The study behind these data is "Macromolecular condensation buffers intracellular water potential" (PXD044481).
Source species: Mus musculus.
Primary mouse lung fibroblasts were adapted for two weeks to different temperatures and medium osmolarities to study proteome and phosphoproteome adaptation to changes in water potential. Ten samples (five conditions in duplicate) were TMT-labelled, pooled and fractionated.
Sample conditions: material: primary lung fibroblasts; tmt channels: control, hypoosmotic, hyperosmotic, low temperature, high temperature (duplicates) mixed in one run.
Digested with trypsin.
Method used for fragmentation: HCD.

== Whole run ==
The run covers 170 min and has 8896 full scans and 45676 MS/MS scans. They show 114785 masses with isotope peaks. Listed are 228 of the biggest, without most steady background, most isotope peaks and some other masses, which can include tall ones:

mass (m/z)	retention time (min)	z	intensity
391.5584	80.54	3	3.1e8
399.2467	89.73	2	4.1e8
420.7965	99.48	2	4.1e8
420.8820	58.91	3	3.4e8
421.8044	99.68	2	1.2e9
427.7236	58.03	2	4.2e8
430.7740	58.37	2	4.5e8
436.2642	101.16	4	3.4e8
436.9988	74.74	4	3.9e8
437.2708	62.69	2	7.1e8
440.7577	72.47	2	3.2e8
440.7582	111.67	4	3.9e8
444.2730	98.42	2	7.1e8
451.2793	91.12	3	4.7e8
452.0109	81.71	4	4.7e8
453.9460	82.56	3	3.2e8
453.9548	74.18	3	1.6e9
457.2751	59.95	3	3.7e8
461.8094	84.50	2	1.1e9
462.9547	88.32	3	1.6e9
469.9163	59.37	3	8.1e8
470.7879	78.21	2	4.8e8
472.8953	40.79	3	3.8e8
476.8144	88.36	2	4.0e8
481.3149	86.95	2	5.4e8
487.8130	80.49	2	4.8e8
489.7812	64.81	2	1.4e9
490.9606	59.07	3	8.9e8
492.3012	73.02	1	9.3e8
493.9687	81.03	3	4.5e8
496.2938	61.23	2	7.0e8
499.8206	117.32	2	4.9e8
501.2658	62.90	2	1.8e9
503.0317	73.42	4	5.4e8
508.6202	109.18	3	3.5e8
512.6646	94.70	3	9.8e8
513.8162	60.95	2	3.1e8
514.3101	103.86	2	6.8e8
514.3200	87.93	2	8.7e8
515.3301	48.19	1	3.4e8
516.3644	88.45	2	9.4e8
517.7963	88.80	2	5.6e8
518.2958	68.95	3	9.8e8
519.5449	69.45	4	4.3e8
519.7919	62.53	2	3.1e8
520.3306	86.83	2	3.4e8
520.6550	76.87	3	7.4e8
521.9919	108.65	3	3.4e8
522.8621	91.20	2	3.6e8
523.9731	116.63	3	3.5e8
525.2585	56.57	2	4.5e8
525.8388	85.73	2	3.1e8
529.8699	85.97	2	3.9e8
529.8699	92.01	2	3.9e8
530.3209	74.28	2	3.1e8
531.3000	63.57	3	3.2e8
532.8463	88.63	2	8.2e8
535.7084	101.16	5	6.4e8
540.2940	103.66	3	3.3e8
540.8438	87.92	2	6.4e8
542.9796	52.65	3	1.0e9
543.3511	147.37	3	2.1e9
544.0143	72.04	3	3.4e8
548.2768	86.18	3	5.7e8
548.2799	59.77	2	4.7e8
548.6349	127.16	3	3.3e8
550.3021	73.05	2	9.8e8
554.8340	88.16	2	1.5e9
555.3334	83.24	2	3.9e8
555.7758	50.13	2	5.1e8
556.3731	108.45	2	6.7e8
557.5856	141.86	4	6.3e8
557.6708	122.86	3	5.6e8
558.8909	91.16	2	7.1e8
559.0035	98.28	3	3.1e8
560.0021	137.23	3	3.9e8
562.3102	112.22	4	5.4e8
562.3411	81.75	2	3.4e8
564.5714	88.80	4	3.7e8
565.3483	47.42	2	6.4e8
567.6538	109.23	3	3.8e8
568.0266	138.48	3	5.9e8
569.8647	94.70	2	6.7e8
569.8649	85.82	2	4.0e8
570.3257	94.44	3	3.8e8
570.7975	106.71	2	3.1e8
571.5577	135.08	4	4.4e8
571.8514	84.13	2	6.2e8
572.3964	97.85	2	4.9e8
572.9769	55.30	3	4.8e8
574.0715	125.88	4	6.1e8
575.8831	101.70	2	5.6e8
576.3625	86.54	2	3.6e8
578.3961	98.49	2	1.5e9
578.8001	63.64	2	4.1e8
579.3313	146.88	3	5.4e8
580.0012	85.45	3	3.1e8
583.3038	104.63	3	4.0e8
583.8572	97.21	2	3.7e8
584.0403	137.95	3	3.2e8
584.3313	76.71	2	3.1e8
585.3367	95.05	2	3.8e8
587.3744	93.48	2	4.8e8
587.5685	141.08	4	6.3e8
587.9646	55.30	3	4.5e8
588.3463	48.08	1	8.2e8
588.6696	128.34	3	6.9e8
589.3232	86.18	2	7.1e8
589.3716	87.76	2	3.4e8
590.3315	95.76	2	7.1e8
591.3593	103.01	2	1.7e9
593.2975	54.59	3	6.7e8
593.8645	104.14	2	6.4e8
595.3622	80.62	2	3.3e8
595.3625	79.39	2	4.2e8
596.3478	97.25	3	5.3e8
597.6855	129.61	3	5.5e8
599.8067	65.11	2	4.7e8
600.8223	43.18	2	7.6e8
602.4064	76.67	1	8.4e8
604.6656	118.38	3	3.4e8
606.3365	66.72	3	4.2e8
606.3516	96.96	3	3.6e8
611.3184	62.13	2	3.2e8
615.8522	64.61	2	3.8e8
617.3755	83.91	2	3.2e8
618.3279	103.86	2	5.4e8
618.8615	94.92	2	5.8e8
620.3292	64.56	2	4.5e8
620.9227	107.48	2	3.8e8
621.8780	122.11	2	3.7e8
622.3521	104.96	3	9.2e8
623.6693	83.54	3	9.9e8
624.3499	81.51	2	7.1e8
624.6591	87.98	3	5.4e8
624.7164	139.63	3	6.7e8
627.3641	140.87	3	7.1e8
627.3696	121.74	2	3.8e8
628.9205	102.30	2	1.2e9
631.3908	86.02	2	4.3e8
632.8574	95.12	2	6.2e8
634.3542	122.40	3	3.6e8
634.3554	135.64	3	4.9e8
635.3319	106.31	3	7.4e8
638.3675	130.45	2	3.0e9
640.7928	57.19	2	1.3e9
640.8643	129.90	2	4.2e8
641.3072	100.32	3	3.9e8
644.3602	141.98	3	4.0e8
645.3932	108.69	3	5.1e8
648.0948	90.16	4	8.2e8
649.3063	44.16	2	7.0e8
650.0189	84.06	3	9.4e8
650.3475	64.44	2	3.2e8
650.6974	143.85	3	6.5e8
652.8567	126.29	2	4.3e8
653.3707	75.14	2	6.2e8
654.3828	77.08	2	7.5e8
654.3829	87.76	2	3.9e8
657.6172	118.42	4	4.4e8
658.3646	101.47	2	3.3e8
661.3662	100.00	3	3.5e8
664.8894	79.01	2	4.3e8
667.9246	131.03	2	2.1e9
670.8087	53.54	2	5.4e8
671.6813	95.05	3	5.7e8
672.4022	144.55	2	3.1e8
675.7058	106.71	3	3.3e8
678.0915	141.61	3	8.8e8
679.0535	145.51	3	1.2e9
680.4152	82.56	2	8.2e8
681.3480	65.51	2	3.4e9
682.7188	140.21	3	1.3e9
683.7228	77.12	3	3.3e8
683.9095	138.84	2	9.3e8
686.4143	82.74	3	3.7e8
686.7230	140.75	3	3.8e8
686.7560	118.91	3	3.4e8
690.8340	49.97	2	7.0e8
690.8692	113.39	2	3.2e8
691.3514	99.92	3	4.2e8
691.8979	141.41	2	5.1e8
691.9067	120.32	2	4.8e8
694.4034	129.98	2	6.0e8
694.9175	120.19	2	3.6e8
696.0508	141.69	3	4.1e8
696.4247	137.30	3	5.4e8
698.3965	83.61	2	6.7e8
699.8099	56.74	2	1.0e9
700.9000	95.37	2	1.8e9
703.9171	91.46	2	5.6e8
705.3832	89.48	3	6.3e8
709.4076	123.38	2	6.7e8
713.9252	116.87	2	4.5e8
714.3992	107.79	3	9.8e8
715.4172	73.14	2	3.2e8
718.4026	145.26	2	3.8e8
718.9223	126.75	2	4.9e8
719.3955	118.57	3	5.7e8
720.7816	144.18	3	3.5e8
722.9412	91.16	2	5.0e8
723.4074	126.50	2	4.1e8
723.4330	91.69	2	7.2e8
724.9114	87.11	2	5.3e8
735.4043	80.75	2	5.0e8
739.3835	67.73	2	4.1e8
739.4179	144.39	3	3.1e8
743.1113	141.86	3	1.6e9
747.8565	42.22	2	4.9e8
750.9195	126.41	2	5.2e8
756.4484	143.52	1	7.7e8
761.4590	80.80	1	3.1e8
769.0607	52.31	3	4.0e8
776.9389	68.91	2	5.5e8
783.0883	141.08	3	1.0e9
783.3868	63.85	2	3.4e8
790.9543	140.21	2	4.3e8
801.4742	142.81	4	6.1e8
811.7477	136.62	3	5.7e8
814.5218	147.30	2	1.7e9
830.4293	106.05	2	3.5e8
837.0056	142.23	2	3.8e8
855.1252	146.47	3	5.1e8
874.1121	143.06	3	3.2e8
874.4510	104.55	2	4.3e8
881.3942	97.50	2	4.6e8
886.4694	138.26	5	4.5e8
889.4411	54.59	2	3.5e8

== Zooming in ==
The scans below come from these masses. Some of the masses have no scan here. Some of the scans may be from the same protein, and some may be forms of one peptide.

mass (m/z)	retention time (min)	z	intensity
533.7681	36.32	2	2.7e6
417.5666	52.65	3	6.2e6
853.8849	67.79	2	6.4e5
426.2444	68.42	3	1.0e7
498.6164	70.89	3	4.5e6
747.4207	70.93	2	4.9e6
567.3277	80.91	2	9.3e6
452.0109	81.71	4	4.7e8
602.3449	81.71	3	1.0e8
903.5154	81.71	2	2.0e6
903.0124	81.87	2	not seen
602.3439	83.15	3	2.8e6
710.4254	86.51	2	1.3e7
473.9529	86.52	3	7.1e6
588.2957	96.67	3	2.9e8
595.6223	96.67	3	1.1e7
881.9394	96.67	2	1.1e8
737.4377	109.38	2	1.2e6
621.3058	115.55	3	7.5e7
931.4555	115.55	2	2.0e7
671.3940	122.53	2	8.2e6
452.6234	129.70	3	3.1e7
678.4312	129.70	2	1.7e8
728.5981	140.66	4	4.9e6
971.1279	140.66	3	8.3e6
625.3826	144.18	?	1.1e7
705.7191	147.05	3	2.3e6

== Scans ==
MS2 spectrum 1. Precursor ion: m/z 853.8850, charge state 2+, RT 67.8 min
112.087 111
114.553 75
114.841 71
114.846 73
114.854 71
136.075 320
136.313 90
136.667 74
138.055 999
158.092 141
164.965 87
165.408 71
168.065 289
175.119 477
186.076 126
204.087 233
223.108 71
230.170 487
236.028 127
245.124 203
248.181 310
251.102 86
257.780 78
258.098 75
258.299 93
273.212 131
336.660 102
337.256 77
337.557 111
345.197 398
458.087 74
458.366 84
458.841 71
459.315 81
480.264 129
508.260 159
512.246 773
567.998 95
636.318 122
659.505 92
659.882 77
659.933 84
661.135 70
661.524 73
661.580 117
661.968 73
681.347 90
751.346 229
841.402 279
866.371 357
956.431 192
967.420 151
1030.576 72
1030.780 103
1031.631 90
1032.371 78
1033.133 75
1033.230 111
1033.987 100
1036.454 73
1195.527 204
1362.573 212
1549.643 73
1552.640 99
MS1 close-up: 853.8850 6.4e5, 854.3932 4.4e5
Ions assigned:
* 112.087 = R-NH3 immonium
* 136.075 = Y immonium
* 158.092 = y1-NH3
* 175.119 = y1
* 223.108 = int(SY-CO)
* 230.170 = whole tag
* 245.124 = y2-NH3
* 251.102 = int(SY)
* 345.197 = b1
* 480.264 = a2
* 508.260 = b2
* 512.246 = y4
* 636.318 = b3
* 751.346 = b4
* 841.402 = y7
* 866.371 = b5
* 956.431 = y8
* 967.420 = b6
* 1195.527 = b8
* 1362.573 = y11
Hits:
1. [TMT6plex]-DYQDDTLDSYSR 99%
Source protein: YLP motif-containing protein 1 (Ylpm1, D3YWX2)

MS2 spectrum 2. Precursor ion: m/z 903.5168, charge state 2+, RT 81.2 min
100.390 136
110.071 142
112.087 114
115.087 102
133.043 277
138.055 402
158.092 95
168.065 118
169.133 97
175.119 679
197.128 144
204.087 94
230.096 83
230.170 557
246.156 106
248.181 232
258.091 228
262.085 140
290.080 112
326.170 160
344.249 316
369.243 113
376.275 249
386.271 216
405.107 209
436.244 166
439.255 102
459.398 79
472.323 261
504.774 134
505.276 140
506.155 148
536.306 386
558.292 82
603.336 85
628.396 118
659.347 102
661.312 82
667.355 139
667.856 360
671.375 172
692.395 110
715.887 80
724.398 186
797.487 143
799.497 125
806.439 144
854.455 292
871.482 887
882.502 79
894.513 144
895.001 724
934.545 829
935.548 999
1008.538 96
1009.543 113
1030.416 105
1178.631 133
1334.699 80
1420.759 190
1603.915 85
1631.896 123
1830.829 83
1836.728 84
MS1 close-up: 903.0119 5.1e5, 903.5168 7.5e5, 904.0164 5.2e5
Ions assigned:
* 110.071 = H immonium
* 112.087 = R-NH3 immonium
* 158.092 = y1-NH3
* 175.119 = y1
* 230.170 = whole tag
* 246.156 = y2
* 326.170 = int(PVE)
* 386.271 = b1
* 439.255 = int(PVEL)
* 472.323 = y4
* 504.774 = b7 2+
* 505.276 = b7 2+ iso1
* 628.396 = b3
* 667.355 = b10 2+
* 667.856 = b10 2+ iso1
* 797.487 = y7
* 854.455 = b6-NH3
* 871.482 = b6
* 934.545 = y8
* 935.548 = y8 iso1
* 1008.538 = b7
* 1009.543 = b7 iso1
Hits:
1. [TMT6plex]-RLEAGDHPVELLAR isolated at M+1 99%
Source protein: SPARC (Sparc, P07214)

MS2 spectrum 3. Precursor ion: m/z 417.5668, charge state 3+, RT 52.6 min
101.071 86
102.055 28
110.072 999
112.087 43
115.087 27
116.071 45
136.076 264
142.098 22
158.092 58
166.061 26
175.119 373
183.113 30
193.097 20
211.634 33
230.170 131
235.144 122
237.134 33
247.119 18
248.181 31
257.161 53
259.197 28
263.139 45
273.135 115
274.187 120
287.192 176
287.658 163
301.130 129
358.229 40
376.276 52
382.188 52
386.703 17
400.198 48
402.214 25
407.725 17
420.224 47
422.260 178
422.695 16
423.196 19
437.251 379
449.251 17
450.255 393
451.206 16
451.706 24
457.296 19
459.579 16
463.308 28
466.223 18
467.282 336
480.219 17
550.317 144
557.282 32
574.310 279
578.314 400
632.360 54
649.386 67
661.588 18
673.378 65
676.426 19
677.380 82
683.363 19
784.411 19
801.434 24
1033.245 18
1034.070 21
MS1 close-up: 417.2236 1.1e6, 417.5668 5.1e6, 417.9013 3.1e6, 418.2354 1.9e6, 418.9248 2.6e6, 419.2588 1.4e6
Ions assigned:
* 101.071 = Q immonium
* 110.072 = H immonium
* 112.087 = R-NH3 immonium
* 136.076 = Y immonium
* 158.092 = y1-NH3
* 175.119 = y1
* 230.170 = whole tag
* 235.144 = int(YV-CO)
* 237.134 = int(VH)
* 257.161 = y2-NH3
* 259.197 = a1
* 263.139 = int(YV)
* 273.135 = int(HY-CO)
* 274.187 = y2
* 287.192 = b1
* 287.658 = y4 2+
* 301.130 = int(HY)
* 400.198 = int(VHY)
* 407.725 = b5 2+
* 420.224 = y3-NH3
* 422.260 = a2
* 437.251 = y3
* 450.255 = b2
* 550.317 = a3
* 557.282 = y4-NH3
* 574.310 = y4
* 578.314 = b3
* 649.386 = a4
* 673.378 = y5
* 677.380 = b4
* 784.411 = y6-NH3
* 801.434 = y6
Hits:
1. [TMT6plex]-GYQVHYVR 99%
Source protein: Receptor-type tyrosine-protein phosphatase S (Ptprs, B0V2N1)

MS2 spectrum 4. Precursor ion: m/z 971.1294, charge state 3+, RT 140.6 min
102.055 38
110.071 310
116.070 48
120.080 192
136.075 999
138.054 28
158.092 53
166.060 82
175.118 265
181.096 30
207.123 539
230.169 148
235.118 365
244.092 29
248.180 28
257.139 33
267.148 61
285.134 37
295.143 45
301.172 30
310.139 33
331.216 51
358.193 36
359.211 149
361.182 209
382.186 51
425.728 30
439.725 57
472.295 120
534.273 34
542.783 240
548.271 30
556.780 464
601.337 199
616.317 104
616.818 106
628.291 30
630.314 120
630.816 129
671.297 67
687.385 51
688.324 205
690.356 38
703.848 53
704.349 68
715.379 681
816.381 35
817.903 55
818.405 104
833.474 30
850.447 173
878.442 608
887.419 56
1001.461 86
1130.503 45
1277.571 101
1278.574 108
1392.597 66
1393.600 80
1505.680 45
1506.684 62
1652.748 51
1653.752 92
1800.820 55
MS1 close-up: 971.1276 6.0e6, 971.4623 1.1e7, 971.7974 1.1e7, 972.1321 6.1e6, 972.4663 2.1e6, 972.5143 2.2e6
Ions assigned:
* 102.055 = E immonium
* 110.071 = H immonium
* 120.080 = F immonium
* 136.075 = Y immonium
* 158.092 = y1-NH3
* 175.118 = y1
* 181.096 = y3 2+
* 207.123 = int(PH-CO)
* 230.169 = whole tag
* 235.118 = int(PH)
* 244.092 = int(EN)
* 257.139 = int(HF-CO)
* 267.148 = int(FF-CO)
* 285.134 = int(HF)
* 295.143 = int(FF)
* 331.216 = a1
* 359.211 = b1
* 361.182 = y3
* 382.186 = int(PHF)
* 472.295 = b2
* 548.271 = b7-NH3 2+
* 556.780 = b7 2+
* 601.337 = b3
* 630.314 = b8 2+
* 630.816 = b8 2+ iso1
* 671.297 = y6-NH3
* 687.385 = a4
* 688.324 = y6
* 703.848 = b9 2+
* 704.349 = b9 2+ iso1
* 715.379 = b4
* 816.381 = y7
* 817.903 = b11 2+
* 818.405 = b11 2+ iso1
* 850.447 = a5
* 878.442 = b5
* 887.419 = y8
* 1001.461 = y9
* 1130.503 = y10
* 1277.571 = y11
* 1278.574 = y11 iso1
* 1392.597 = y12
* 1393.600 = y12 iso1
* 1505.680 = y13
* 1506.684 = y13 iso1
* 1652.748 = y14
* 1653.752 = y14 iso1
Hits:
1. [TMT6plex]-EIENYPHFFLDFENAQPTEGER 99%
Source protein: CYFIP-related Rac1 interactor A (Cyria, Q8BHZ0)

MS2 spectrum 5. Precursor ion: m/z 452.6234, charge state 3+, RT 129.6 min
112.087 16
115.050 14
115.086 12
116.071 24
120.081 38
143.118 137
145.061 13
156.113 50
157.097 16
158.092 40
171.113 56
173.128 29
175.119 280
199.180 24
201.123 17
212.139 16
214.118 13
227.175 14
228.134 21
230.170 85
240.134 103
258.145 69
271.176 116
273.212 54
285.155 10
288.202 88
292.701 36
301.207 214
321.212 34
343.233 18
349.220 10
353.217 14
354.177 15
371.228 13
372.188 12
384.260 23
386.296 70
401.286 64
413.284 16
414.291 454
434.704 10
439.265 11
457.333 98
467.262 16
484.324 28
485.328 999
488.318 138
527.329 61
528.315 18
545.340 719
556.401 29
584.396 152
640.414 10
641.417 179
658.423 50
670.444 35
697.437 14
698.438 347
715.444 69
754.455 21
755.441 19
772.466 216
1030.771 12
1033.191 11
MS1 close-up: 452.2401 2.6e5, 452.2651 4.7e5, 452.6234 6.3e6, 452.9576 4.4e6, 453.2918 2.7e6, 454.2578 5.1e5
Ions assigned:
* 112.087 = R-NH3 immonium
* 115.050 = int(GG)
* 143.118 = int(AV-CO)
* 145.061 = int(GS)
* 157.097 = int(VG)
* 158.092 = y1-NH3
* 171.113 = int(AV)
* 173.128 = int(SI-CO)
* 175.119 = y1
* 199.180 = int(II-CO)
* 201.123 = int(SI)
* 214.118 = int(VGG)
* 227.175 = int(II)
* 228.134 = int(AVG)
* 230.170 = whole tag
* 240.134 = int(LGS-H2O)
* 258.145 = int(LGS)
* 271.176 = y2-NH3
* 273.212 = a1
* 285.155 = int(AVGG)
* 288.202 = y2
* 301.207 = b1
* 349.220 = y7-H2O 2+
* 371.228 = int(LGSI)
* 384.260 = y3-NH3
* 386.296 = a2
* 401.286 = y3
* 414.291 = b2
* 457.333 = a3
* 485.328 = b3
* 488.318 = y4
* 527.329 = y5-H2O
* 528.315 = y5-NH3
* 545.340 = y5
* 556.401 = a4
* 584.396 = b4
* 640.414 = y6-H2O
* 641.417 = b5
* 658.423 = y6
* 670.444 = a6
* 697.437 = y7-H2O
* 698.438 = b6
* 715.444 = y7
* 754.455 = y8-H2O
* 755.441 = y8-NH3
* 772.466 = y8
Hits:
1. [TMT6plex]-ALAVGGLGSIIR 99%
Source protein: Actin-related protein 2/3 complex subunit 5-like protein (Arpc5l, Q9D898)

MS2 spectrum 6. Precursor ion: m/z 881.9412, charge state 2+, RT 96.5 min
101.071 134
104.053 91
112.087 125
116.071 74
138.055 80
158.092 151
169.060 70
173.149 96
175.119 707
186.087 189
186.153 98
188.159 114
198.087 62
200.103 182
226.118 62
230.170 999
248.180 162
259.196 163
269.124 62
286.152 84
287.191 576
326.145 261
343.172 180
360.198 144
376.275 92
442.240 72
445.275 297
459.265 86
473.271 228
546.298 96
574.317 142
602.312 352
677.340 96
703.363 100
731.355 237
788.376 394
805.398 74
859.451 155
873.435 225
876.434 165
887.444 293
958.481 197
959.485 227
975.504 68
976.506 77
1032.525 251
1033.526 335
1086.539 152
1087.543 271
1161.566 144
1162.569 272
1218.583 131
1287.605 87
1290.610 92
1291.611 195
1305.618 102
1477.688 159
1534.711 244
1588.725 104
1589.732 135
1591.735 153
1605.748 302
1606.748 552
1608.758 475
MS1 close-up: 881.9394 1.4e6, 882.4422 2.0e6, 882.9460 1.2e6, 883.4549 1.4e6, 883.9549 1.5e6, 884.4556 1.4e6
Ions assigned:
* 101.071 = Q immonium
* 104.053 = M immonium
* 112.087 = R-NH3 immonium
* 158.092 = y1-NH3
* 175.119 = y1
* 186.087 = int(GQ)
* 200.103 = int(AQ)
* 230.170 = whole tag
* 259.196 = a1
* 286.152 = y2-NH3
* 287.191 = b1
* 343.172 = y3-NH3
* 360.198 = y3
* 442.240 = y4-NH3
* 445.275 = a2
* 459.265 = y4
* 473.271 = b2
* 546.298 = y5
* 574.317 = a3
* 602.312 = b3
* 677.340 = y6
* 703.363 = a4
* 731.355 = b4
* 788.376 = b5
* 805.398 = y7
* 859.451 = a6
* 876.434 = y8
* 887.444 = b6
* 958.481 = b7
* 959.485 = b7 iso1
* 975.504 = y9
* 976.506 = y9 iso1
* 1032.525 = y10
* 1086.539 = b8
* 1161.566 = y11
* 1290.610 = y12
Hits:
1. [TMT6plex]-GWEEGVAQMSVGQR 99%
Source protein: Peptidyl-prolyl cis-trans isomerase FKBP1A (Fkbp1a, P26883)

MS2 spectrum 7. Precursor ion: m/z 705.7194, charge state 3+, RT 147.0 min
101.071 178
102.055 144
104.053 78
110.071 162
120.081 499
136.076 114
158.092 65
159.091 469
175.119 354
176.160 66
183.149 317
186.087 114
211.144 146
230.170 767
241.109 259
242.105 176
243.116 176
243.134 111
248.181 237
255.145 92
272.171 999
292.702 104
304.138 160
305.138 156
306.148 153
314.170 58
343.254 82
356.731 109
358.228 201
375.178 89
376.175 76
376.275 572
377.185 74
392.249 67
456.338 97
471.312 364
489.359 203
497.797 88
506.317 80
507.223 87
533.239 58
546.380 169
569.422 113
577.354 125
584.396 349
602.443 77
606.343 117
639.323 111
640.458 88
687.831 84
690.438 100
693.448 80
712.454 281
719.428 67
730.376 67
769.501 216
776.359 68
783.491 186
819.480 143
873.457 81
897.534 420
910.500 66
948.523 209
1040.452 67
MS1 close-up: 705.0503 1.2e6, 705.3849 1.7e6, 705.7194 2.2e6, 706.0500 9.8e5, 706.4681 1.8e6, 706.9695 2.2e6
Ions assigned:
* 102.055 = E immonium
* 120.081 = F immonium
* 136.076 = Y immonium
* 159.091 = W immonium
* 230.170 = whole tag
* 314.170 = int(ALE)
* 376.275 = y1
* 489.359 = y2
* 506.317 = b2
* 546.380 = y3
* 577.354 = b3
* 690.438 = b4
* 693.448 = y4
* 819.480 = b5
* 910.500 = y6
* 948.523 = b6
Hits:
1. [TMT6plex]-YIALEEWAGC[Carbamidomethyl]FGIK[TMT6plex] 90%
Source protein: SPARC (Sparc, P07214)

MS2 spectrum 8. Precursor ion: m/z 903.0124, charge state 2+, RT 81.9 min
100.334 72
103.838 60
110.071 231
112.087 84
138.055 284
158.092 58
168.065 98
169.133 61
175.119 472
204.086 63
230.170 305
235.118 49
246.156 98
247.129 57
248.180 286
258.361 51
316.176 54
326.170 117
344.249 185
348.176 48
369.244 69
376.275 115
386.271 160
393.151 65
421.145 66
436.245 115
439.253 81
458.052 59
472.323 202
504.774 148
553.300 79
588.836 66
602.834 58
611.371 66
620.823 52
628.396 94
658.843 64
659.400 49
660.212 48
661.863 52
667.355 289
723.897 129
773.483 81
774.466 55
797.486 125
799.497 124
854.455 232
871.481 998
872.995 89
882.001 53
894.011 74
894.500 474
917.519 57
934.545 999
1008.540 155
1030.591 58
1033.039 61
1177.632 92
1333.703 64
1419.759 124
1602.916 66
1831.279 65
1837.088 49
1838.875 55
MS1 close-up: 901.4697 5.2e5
Ions assigned:
* 110.071 = H immonium
* 112.087 = R-NH3 immonium
* 158.092 = y1-NH3
* 175.119 = y1
* 230.170 = whole tag
* 235.118 = int(HP)
* 246.156 = y2
* 326.170 = int(PVE)
* 386.271 = b1
* 439.253 = int(PVEL)
* 472.323 = y4
* 504.774 = b7 2+
* 553.300 = b8 2+
* 602.834 = b9 2+
* 611.371 = b3-NH3
* 628.396 = b3
* 658.843 = b10-NH3 2+
* 667.355 = b10 2+
* 723.897 = b11 2+
* 797.486 = y7
* 854.455 = b6-NH3
* 871.481 = b6
* 894.011 = parent-H2O 2+
* 894.500 = parent-NH3 2+
* 917.519 = y8-NH3
* 934.545 = y8
* 1008.540 = b7
* 1177.632 = y11
* 1333.703 = b10
* 1419.759 = y13
Hits:
1. [TMT6plex]-RLEAGDHPVELLAR 99%
Source protein: SPARC (Sparc, P07214)

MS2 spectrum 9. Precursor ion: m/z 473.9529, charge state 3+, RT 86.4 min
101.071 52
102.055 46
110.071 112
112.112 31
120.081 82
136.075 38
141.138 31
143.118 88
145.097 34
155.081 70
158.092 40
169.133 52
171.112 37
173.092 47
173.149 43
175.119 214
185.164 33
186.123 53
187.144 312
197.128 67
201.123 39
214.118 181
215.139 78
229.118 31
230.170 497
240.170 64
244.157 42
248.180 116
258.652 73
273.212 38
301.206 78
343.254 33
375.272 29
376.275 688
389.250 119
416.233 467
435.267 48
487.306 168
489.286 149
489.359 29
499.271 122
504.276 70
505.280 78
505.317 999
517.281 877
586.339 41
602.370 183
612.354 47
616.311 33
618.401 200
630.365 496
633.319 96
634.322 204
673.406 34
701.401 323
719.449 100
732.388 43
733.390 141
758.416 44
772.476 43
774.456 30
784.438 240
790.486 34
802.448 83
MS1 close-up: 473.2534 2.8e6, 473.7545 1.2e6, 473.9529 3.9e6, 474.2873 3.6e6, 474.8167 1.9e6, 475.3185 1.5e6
Ions assigned:
* 102.055 = E immonium
* 145.097 = int(AT-CO)
* 155.081 = int(AT-H2O)
* 173.092 = int(AT)
* 187.144 = int(TI-CO)
* 197.128 = int(TI-H2O)
* 215.139 = int(TI)
* 230.170 = whole tag
* 244.157 = y2-H2O 2+
* 273.212 = a1
* 301.206 = b1
* 376.275 = y1
* 416.233 = b2
* 487.306 = y2-H2O
* 489.286 = a3
* 499.271 = b3-H2O
* 505.317 = y2
* 517.281 = b3
* 602.370 = a4
* 612.354 = b4-H2O
* 618.401 = y3
* 630.365 = b4
* 673.406 = a5
* 701.401 = b5
* 719.449 = y4
* 772.476 = y5-H2O
* 774.456 = a6
* 784.438 = b6-H2O
* 790.486 = y5
* 802.448 = b6
Hits:
1. [TMT6plex]-ADTIATIEK[TMT6plex] 99%
Source protein: Ubiquitin carboxyl-terminal hydrolase 4 (Usp4, P35123)

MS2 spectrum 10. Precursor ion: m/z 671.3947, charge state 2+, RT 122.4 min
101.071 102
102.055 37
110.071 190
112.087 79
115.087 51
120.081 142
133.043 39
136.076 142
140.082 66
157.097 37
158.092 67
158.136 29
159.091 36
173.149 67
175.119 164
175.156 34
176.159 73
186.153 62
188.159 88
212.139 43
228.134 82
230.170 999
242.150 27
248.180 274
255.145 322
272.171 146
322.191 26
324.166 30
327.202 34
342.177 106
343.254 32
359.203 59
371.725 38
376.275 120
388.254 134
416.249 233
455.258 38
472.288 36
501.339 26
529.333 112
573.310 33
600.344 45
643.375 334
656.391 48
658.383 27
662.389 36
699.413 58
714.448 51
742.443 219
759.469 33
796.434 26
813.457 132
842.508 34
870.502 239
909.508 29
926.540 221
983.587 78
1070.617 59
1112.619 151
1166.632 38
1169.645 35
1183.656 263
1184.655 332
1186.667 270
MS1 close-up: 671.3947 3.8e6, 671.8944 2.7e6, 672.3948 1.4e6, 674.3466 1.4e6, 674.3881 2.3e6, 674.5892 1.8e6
Ions assigned:
* 110.071 = H immonium
* 112.087 = R-NH3 immonium
* 120.081 = F immonium
* 158.092 = y1-NH3
* 175.119 = y1
* 230.170 = whole tag
* 255.145 = y2-NH3
* 272.171 = y2
* 342.177 = y3-NH3
* 359.203 = y3
* 658.383 = y6
* 662.389 = parent-H2O 2+
* 983.587 = b7
* 1070.617 = b8
Hits:
1. [TMT6plex]-GIHFSIVSPR 85%
2. [TMT6plex]-GIHFSVISPR 5%
Two adjacent residues could be the other way round.
Source protein: Mediator of RNA polymerase II transcription subunit 25 (Med25, Q8VCB2)

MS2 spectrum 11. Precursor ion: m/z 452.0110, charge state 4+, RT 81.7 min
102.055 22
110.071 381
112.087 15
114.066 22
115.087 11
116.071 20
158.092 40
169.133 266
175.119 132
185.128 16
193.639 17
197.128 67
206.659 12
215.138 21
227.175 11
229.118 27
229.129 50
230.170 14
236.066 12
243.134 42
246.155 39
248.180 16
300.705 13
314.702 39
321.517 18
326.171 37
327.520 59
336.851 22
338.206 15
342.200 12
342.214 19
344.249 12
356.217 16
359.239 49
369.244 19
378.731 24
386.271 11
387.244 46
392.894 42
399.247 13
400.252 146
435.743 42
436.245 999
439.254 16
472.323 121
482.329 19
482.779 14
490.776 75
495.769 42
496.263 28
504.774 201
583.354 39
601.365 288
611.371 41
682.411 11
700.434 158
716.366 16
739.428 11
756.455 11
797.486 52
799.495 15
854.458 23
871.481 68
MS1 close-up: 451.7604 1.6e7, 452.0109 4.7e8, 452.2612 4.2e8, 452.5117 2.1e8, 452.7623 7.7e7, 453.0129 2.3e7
The same neutral mass as scan 8, at another charge and at about the same time. Shared peaks include that scan's b1, b6, b7 2+, y1, y2, y4 and y7.
Ions assigned:
* 102.055 = E immonium
* 110.071 = H immonium
* 112.087 = R-NH3 immonium
* 158.092 = y1-NH3
* 169.133 = int(PV-CO)
* 175.119 = y1
* 185.128 = int(LA)
* 193.639 = b1 2+
* 197.128 = int(PV)
* 215.138 = int(LE-CO)
* 227.175 = int(LL)
* 229.118 = int(VE)
* 229.129 = y2-NH3
* 230.170 = whole tag
* 243.134 = int(LE)
* 246.155 = y2
* 314.702 = b3 2+
* 326.171 = int(PVE)
* 336.851 = b7 3+
* 338.206 = int(ELL-H2O)
* 342.200 = int(VEL)
* 342.214 = y3-NH3
* 356.217 = int(ELL)
* 359.239 = y3
* 378.731 = b5 2+
* 386.271 = b1
* 399.247 = y7 2+
* 436.245 = b6 2+
* 439.254 = int(PVEL)
* 472.323 = y4
* 482.329 = b2-NH3
* 495.769 = b7-H2O 2+
* 496.263 = b7-NH3 2+
* 504.774 = b7 2+
* 583.354 = y5-H2O
* 601.365 = y5
* 611.371 = b3-NH3
* 682.411 = b4-NH3
* 700.434 = y6
* 739.428 = b5-NH3
* 756.455 = b5
* 797.486 = y7
* 854.458 = b6-NH3
* 871.481 = b6
Hits:
1. [TMT6plex]-RLEAGDHPVELLAR 99%
Source protein: SPARC (Sparc, P07214)

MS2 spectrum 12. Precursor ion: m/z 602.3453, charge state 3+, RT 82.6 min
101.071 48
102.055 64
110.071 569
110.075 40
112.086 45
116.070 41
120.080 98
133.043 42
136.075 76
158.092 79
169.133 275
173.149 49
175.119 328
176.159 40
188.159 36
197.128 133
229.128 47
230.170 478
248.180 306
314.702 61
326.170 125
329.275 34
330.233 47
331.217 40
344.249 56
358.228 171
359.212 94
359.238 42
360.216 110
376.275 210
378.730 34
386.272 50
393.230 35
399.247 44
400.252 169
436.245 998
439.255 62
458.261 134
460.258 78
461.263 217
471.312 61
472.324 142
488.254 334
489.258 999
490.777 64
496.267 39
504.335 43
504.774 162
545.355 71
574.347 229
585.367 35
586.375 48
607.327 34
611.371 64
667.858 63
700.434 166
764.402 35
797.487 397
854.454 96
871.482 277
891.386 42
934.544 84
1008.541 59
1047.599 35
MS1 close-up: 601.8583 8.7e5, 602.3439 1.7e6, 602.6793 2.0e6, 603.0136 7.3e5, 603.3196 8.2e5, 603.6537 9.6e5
The same neutral mass as scan 11, in a different charge state. Shared peaks include that scan's b6 2+, b7 2+, y1, y3, y4, y6, y7 and y7 2+.
Ions assigned:
* 102.055 = E immonium
* 110.071 = H immonium
* 112.086 = R-NH3 immonium
* 158.092 = y1-NH3
* 169.133 = int(PV-CO)
* 175.119 = y1
* 197.128 = int(PV)
* 229.128 = y2-NH3
* 230.170 = whole tag
* 314.702 = b3 2+
* 326.170 = int(PVE)
* 359.238 = y3
* 378.730 = b5 2+
* 386.272 = b1
* 399.247 = y7 2+
* 436.245 = b6 2+
* 439.255 = int(PVEL)
* 472.324 = y4
* 504.774 = b7 2+
* 611.371 = b3-NH3
* 700.434 = y6
* 797.487 = y7
* 854.454 = b6-NH3
* 871.482 = b6
* 934.544 = y8
* 1008.541 = b7
Hits:
1. [TMT6plex]-RLEAGDHPVELLAR 99%
Source protein: SPARC (Sparc, P07214)

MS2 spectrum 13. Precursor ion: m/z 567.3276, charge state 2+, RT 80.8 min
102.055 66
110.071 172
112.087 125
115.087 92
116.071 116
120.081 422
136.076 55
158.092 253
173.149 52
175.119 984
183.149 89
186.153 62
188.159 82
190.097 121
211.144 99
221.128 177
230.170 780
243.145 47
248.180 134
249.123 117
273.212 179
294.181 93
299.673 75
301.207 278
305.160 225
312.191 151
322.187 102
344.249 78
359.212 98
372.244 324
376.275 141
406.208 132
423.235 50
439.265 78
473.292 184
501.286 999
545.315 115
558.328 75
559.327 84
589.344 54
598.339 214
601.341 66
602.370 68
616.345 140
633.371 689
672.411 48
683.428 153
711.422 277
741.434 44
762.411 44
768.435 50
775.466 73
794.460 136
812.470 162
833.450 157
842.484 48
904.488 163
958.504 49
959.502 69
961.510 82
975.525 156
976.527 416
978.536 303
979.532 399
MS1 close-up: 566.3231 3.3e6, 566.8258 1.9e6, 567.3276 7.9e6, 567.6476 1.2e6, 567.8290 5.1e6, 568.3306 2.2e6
Ions assigned:
* 102.055 = E immonium
* 112.087 = R-NH3 immonium
* 120.081 = F immonium
* 158.092 = y1-NH3
* 175.119 = y1
* 183.149 = int(PL-CO)
* 211.144 = int(PL)
* 221.128 = int(TF-CO)
* 230.170 = whole tag
* 249.123 = int(TF)
* 273.212 = a1
* 294.181 = int(PLT-H2O)
* 301.207 = b1
* 305.160 = y2-NH3
* 312.191 = int(PLT)
* 322.187 = y2
* 344.249 = a2
* 372.244 = b2
* 406.208 = y3-NH3
* 423.235 = y3
* 473.292 = a3
* 501.286 = b3
* 558.328 = parent-H2O 2+
* 598.339 = b4
* 616.345 = y5-NH3
* 633.371 = y5
* 683.428 = a5
* 711.422 = b5
* 762.411 = y6
* 794.460 = b6-H2O
* 812.470 = b6
* 833.450 = y7
Hits:
1. [TMT6plex]-AAEPLTFR 99%
Source protein: Uncharacterized protein C9orf40 homolog (Q8VCE4)

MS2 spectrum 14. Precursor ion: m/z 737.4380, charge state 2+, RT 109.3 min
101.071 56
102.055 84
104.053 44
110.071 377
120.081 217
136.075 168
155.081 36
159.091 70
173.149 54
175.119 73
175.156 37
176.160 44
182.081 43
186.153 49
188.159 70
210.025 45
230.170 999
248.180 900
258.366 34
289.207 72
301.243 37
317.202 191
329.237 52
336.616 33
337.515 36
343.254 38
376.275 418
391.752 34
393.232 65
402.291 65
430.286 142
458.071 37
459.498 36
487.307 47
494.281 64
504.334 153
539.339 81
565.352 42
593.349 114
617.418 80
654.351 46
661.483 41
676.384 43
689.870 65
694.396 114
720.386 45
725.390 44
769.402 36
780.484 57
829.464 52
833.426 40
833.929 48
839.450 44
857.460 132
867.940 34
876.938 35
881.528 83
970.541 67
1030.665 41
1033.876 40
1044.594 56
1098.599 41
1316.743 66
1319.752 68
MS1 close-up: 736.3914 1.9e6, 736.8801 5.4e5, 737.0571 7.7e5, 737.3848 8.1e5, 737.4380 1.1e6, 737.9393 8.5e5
Ions assigned:
* 101.071 = Q immonium
* 136.075 = Y immonium
* 230.170 = whole tag
* 289.207 = a1
* 317.202 = b1
* 376.275 = y1
* 402.291 = a2
* 430.286 = b2
* 487.307 = y2-NH3
* 504.334 = y2
* 565.352 = a3
* 593.349 = b3
* 617.418 = y3
* 676.384 = b4-H2O
* 694.396 = b4
* 780.484 = y4
* 829.464 = a5
* 839.450 = b5-H2O
* 857.460 = b5
* 881.528 = y5
* 970.541 = b6
* 1044.594 = y6
* 1098.599 = b7
Hits:
1. [TMT6plex]-SLYTYIQK[TMT6plex] 99%
Source protein: Receptor-type tyrosine-protein phosphatase S (Ptprs, B0V2N1)

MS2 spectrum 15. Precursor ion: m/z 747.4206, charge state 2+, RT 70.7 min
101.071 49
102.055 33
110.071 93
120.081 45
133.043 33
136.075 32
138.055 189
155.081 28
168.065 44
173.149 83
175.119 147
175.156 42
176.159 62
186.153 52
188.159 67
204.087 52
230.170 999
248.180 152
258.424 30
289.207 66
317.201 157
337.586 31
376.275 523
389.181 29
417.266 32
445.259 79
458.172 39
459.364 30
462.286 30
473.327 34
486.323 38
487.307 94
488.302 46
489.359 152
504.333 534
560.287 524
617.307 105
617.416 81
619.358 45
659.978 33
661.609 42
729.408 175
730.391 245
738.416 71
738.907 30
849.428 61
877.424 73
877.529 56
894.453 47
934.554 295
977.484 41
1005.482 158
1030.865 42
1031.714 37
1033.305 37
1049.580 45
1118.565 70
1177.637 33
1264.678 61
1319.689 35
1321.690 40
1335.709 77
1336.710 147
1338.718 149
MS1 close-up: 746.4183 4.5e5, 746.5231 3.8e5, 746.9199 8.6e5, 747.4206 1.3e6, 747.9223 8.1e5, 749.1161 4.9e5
Ions assigned:
* 101.071 = Q immonium
* 136.075 = Y immonium
* 230.170 = whole tag
* 289.207 = a1
* 317.201 = b1
* 376.275 = y1
* 389.181 = int(PYQ)
* 417.266 = a2
* 445.259 = b2
* 489.359 = y2
* 560.287 = b3
* 617.307 = b4
* 617.416 = y3
* 738.416 = parent-H2O 2+
* 738.907 = parent-NH3 2+
* 849.428 = a6
* 877.424 = b6
* 877.529 = y5
* 934.554 = y6
* 977.484 = a7
* 1005.482 = b7
* 1049.580 = y7
* 1118.565 = b8
* 1177.637 = y8
Hits:
1. [TMT6plex]-SQDGPYQIK[TMT6plex] 99%
Source protein: Receptor-type tyrosine-protein phosphatase S (Ptprs, B0V2N1)

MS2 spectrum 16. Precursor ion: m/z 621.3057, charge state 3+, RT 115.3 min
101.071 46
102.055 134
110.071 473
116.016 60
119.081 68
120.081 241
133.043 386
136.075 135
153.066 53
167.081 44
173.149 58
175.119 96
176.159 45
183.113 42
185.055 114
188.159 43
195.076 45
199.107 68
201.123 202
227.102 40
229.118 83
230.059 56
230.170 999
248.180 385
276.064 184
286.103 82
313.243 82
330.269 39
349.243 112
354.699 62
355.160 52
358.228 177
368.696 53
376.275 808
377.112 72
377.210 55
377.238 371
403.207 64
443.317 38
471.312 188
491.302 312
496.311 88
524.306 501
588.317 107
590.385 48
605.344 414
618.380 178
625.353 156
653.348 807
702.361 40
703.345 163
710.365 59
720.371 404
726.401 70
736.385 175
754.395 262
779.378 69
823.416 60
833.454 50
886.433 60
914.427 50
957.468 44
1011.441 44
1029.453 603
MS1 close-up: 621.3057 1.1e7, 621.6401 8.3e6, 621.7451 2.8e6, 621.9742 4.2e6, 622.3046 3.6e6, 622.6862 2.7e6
Ions assigned:
* 102.055 = E immonium
* 120.081 = F immonium
* 133.043 = C(cam) immonium
* 201.123 = int(DL-CO)
* 229.118 = int(DL)
* 230.170 = whole tag
* 276.064 = int(C[Carbamidomethyl]D)
* 349.243 = a1
* 376.275 = y1
* 377.112 = int(TC[Carbamidomethyl]D)
* 377.238 = b1
* 491.302 = y2
* 496.311 = a2
* 524.306 = b2
* 588.317 = y3-NH3
* 605.344 = y3
* 625.353 = a3
* 653.348 = b3
* 702.361 = y4-H2O
* 703.345 = y4-NH3
* 720.371 = y4
* 726.401 = a4
* 736.385 = b4-H2O
* 754.395 = b4
* 833.454 = y5
* 886.433 = a5
* 914.427 = b5
* 1011.441 = b6-H2O
* 1029.453 = b6
Hits:
1. [TMT6plex]-FFETC[Carbamidomethyl]DLDNDK[TMT6plex] 99%
Source protein: SPARC (Sparc, P07214)

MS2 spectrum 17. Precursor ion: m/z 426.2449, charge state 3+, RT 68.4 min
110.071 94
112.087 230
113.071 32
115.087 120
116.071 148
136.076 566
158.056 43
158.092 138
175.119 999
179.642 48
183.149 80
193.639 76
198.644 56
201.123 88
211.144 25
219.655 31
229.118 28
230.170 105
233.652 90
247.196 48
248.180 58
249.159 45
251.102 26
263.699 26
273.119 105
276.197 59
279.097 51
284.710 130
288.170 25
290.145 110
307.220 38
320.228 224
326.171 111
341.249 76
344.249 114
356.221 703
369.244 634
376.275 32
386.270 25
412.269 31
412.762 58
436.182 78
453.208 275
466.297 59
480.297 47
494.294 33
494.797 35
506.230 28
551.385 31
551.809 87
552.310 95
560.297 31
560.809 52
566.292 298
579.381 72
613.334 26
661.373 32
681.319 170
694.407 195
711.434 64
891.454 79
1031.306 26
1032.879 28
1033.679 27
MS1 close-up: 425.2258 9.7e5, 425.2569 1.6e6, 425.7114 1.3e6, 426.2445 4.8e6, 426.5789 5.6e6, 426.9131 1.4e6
Ions assigned:
* 112.087 = R-NH3 immonium
* 136.076 = Y immonium
* 158.092 = y1-NH3
* 175.119 = y1
* 183.149 = int(PL-CO)
* 193.639 = b1 2+
* 201.123 = int(LD-CO)
* 211.144 = int(PL)
* 229.118 = int(LD)
* 230.170 = whole tag
* 233.652 = b2-NH3 2+
* 251.102 = int(YD-CO)
* 273.119 = y2-NH3
* 279.097 = int(YD)
* 290.145 = y2
* 326.171 = int(PLD)
* 356.221 = b4 2+
* 386.270 = b1
* 412.762 = b5 2+
* 436.182 = y3-NH3
* 453.208 = y3
* 466.297 = b2-NH3
* 494.294 = b6 2+
* 494.797 = b6 2+ iso1
* 551.809 = b7 2+
* 552.310 = b7 2+ iso1
* 566.292 = y4
* 579.381 = b3-NH3
* 681.319 = y5
* 694.407 = b4-NH3
* 711.434 = b4
* 891.454 = y7
Hits:
1. [TMT6plex]-RPLDIYDR 99%
Source protein: YLP motif-containing protein 1 (Ylpm1, D3YWX2)

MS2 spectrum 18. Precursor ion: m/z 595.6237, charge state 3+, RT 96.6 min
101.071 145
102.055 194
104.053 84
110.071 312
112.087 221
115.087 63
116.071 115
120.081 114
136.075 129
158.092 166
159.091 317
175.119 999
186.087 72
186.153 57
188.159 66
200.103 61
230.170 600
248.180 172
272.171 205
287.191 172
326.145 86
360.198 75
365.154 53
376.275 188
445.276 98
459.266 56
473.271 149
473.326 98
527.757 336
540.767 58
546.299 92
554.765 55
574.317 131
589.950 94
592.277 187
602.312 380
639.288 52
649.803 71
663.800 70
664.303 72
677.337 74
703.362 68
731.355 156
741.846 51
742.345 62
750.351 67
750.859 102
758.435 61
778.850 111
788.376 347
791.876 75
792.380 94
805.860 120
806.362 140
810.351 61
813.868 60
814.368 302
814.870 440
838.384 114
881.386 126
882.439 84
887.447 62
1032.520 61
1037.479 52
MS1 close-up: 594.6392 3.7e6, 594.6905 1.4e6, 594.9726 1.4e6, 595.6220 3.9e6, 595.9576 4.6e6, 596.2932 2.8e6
Ions assigned: no assignments
Hits: no peptide assigned

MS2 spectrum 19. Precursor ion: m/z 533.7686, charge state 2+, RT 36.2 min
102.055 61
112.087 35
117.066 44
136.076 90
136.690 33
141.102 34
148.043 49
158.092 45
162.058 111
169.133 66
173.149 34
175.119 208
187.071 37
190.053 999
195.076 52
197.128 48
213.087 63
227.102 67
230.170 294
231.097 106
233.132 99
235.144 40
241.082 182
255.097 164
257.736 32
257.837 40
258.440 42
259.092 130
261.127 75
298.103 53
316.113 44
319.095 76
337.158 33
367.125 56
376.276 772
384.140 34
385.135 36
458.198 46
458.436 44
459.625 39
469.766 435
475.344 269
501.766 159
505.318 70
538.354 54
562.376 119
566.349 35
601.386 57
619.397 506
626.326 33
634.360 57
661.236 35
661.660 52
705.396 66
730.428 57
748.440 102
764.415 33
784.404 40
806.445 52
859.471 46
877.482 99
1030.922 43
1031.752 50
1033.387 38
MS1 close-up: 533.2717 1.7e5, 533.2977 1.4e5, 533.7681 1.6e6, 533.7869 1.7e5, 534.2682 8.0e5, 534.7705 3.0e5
Ions assigned:
* 102.055 = E immonium
* 162.058 = a1
* 190.053 = b1
* 230.170 = whole tag
* 376.276 = y1
* 501.766 = parent-CH4SO 2+
* 505.318 = y2
* 634.360 = y3
* 705.396 = y4
* 806.445 = y5
* 859.471 = y6-H2O
* 877.482 = y6
Hits:
1. [Acetyl]-M[Oxidation]ATAEEK[TMT6plex] 90%
Source protein: DNA repair protein complementing XP-A cells homolog (Xpa, Q64267)

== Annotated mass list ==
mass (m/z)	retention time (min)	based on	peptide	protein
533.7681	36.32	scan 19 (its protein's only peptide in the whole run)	[Acetyl]-M[Oxidation]ATAEEK[TMT6plex]	Xpa (rests on one peptide)
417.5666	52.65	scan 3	[TMT6plex]-GYQVHYVR	Ptprs
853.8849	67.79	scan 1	[TMT6plex]-DYQDDTLDSYSR	Ylpm1
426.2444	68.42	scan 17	[TMT6plex]-RPLDIYDR	Ylpm1
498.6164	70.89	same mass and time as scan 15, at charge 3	[TMT6plex]-SQDGPYQIK[TMT6plex]	Ptprs
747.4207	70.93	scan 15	[TMT6plex]-SQDGPYQIK[TMT6plex]	Ptprs
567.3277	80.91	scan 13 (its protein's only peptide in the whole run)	[TMT6plex]-AAEPLTFR	Uncharacterized protein C9orf40 homolog (Q8VCE4) (rests on one peptide)
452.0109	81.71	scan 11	[TMT6plex]-RLEAGDHPVELLAR	Sparc
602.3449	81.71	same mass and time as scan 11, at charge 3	[TMT6plex]-RLEAGDHPVELLAR	Sparc
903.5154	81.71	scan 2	[TMT6plex]-RLEAGDHPVELLAR isolated at M+1	Sparc
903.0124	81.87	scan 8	[TMT6plex]-RLEAGDHPVELLAR	Sparc
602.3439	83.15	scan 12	[TMT6plex]-RLEAGDHPVELLAR	Sparc
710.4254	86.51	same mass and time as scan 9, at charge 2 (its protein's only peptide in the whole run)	[TMT6plex]-ADTIATIEK[TMT6plex]	Usp4 (rests on one peptide)
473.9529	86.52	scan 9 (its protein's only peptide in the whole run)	[TMT6plex]-ADTIATIEK[TMT6plex]	Usp4 (rests on one peptide)
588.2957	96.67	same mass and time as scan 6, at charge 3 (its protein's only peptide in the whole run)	[TMT6plex]-GWEEGVAQMSVGQR	Fkbp1a (rests on one peptide)
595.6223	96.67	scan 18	not assigned	-
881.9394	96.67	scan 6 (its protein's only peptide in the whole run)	[TMT6plex]-GWEEGVAQMSVGQR	Fkbp1a (rests on one peptide)
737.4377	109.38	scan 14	[TMT6plex]-SLYTYIQK[TMT6plex]	Ptprs
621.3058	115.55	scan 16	[TMT6plex]-FFETC[Carbamidomethyl]DLDNDK[TMT6plex]	Sparc
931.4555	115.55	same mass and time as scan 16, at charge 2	[TMT6plex]-FFETC[Carbamidomethyl]DLDNDK[TMT6plex]	Sparc
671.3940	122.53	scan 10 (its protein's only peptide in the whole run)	[TMT6plex]-GIHFSIVSPR	Med25 (rests on one peptide)
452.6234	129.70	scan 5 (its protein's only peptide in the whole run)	[TMT6plex]-ALAVGGLGSIIR	Arpc5l (rests on one peptide)
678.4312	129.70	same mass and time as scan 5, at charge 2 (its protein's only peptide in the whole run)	[TMT6plex]-ALAVGGLGSIIR	Arpc5l (rests on one peptide)
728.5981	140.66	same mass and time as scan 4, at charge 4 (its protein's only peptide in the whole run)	[TMT6plex]-EIENYPHFFLDFENAQPTEGER	Cyria (rests on one peptide)
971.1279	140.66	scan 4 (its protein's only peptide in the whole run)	[TMT6plex]-EIENYPHFFLDFENAQPTEGER	Cyria (rests on one peptide)
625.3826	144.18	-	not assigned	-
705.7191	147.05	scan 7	[TMT6plex]-YIALEEWAGC[Carbamidomethyl]FGIK[TMT6plex]	Sparc

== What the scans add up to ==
- Scans 1 and 17: 2 peptides of YLP motif-containing protein 1 (Ylpm1, D3YWX2). These scans cover residues 1228-1239 and 1290-1297 of its 2139 residues.
- Scans 2, 7, 8, 11, 12 and 16: 3 peptides of SPARC (Sparc, P07214). These scans cover residues 204-217 and 268-292 of its 302 residues.
- Scans 3, 14 and 15: 3 peptides of Receptor-type tyrosine-protein phosphatase S (Ptprs, B0V2N1). These scans cover residues 358-366, 742-749 and 1619-1626 of its 1907 residues.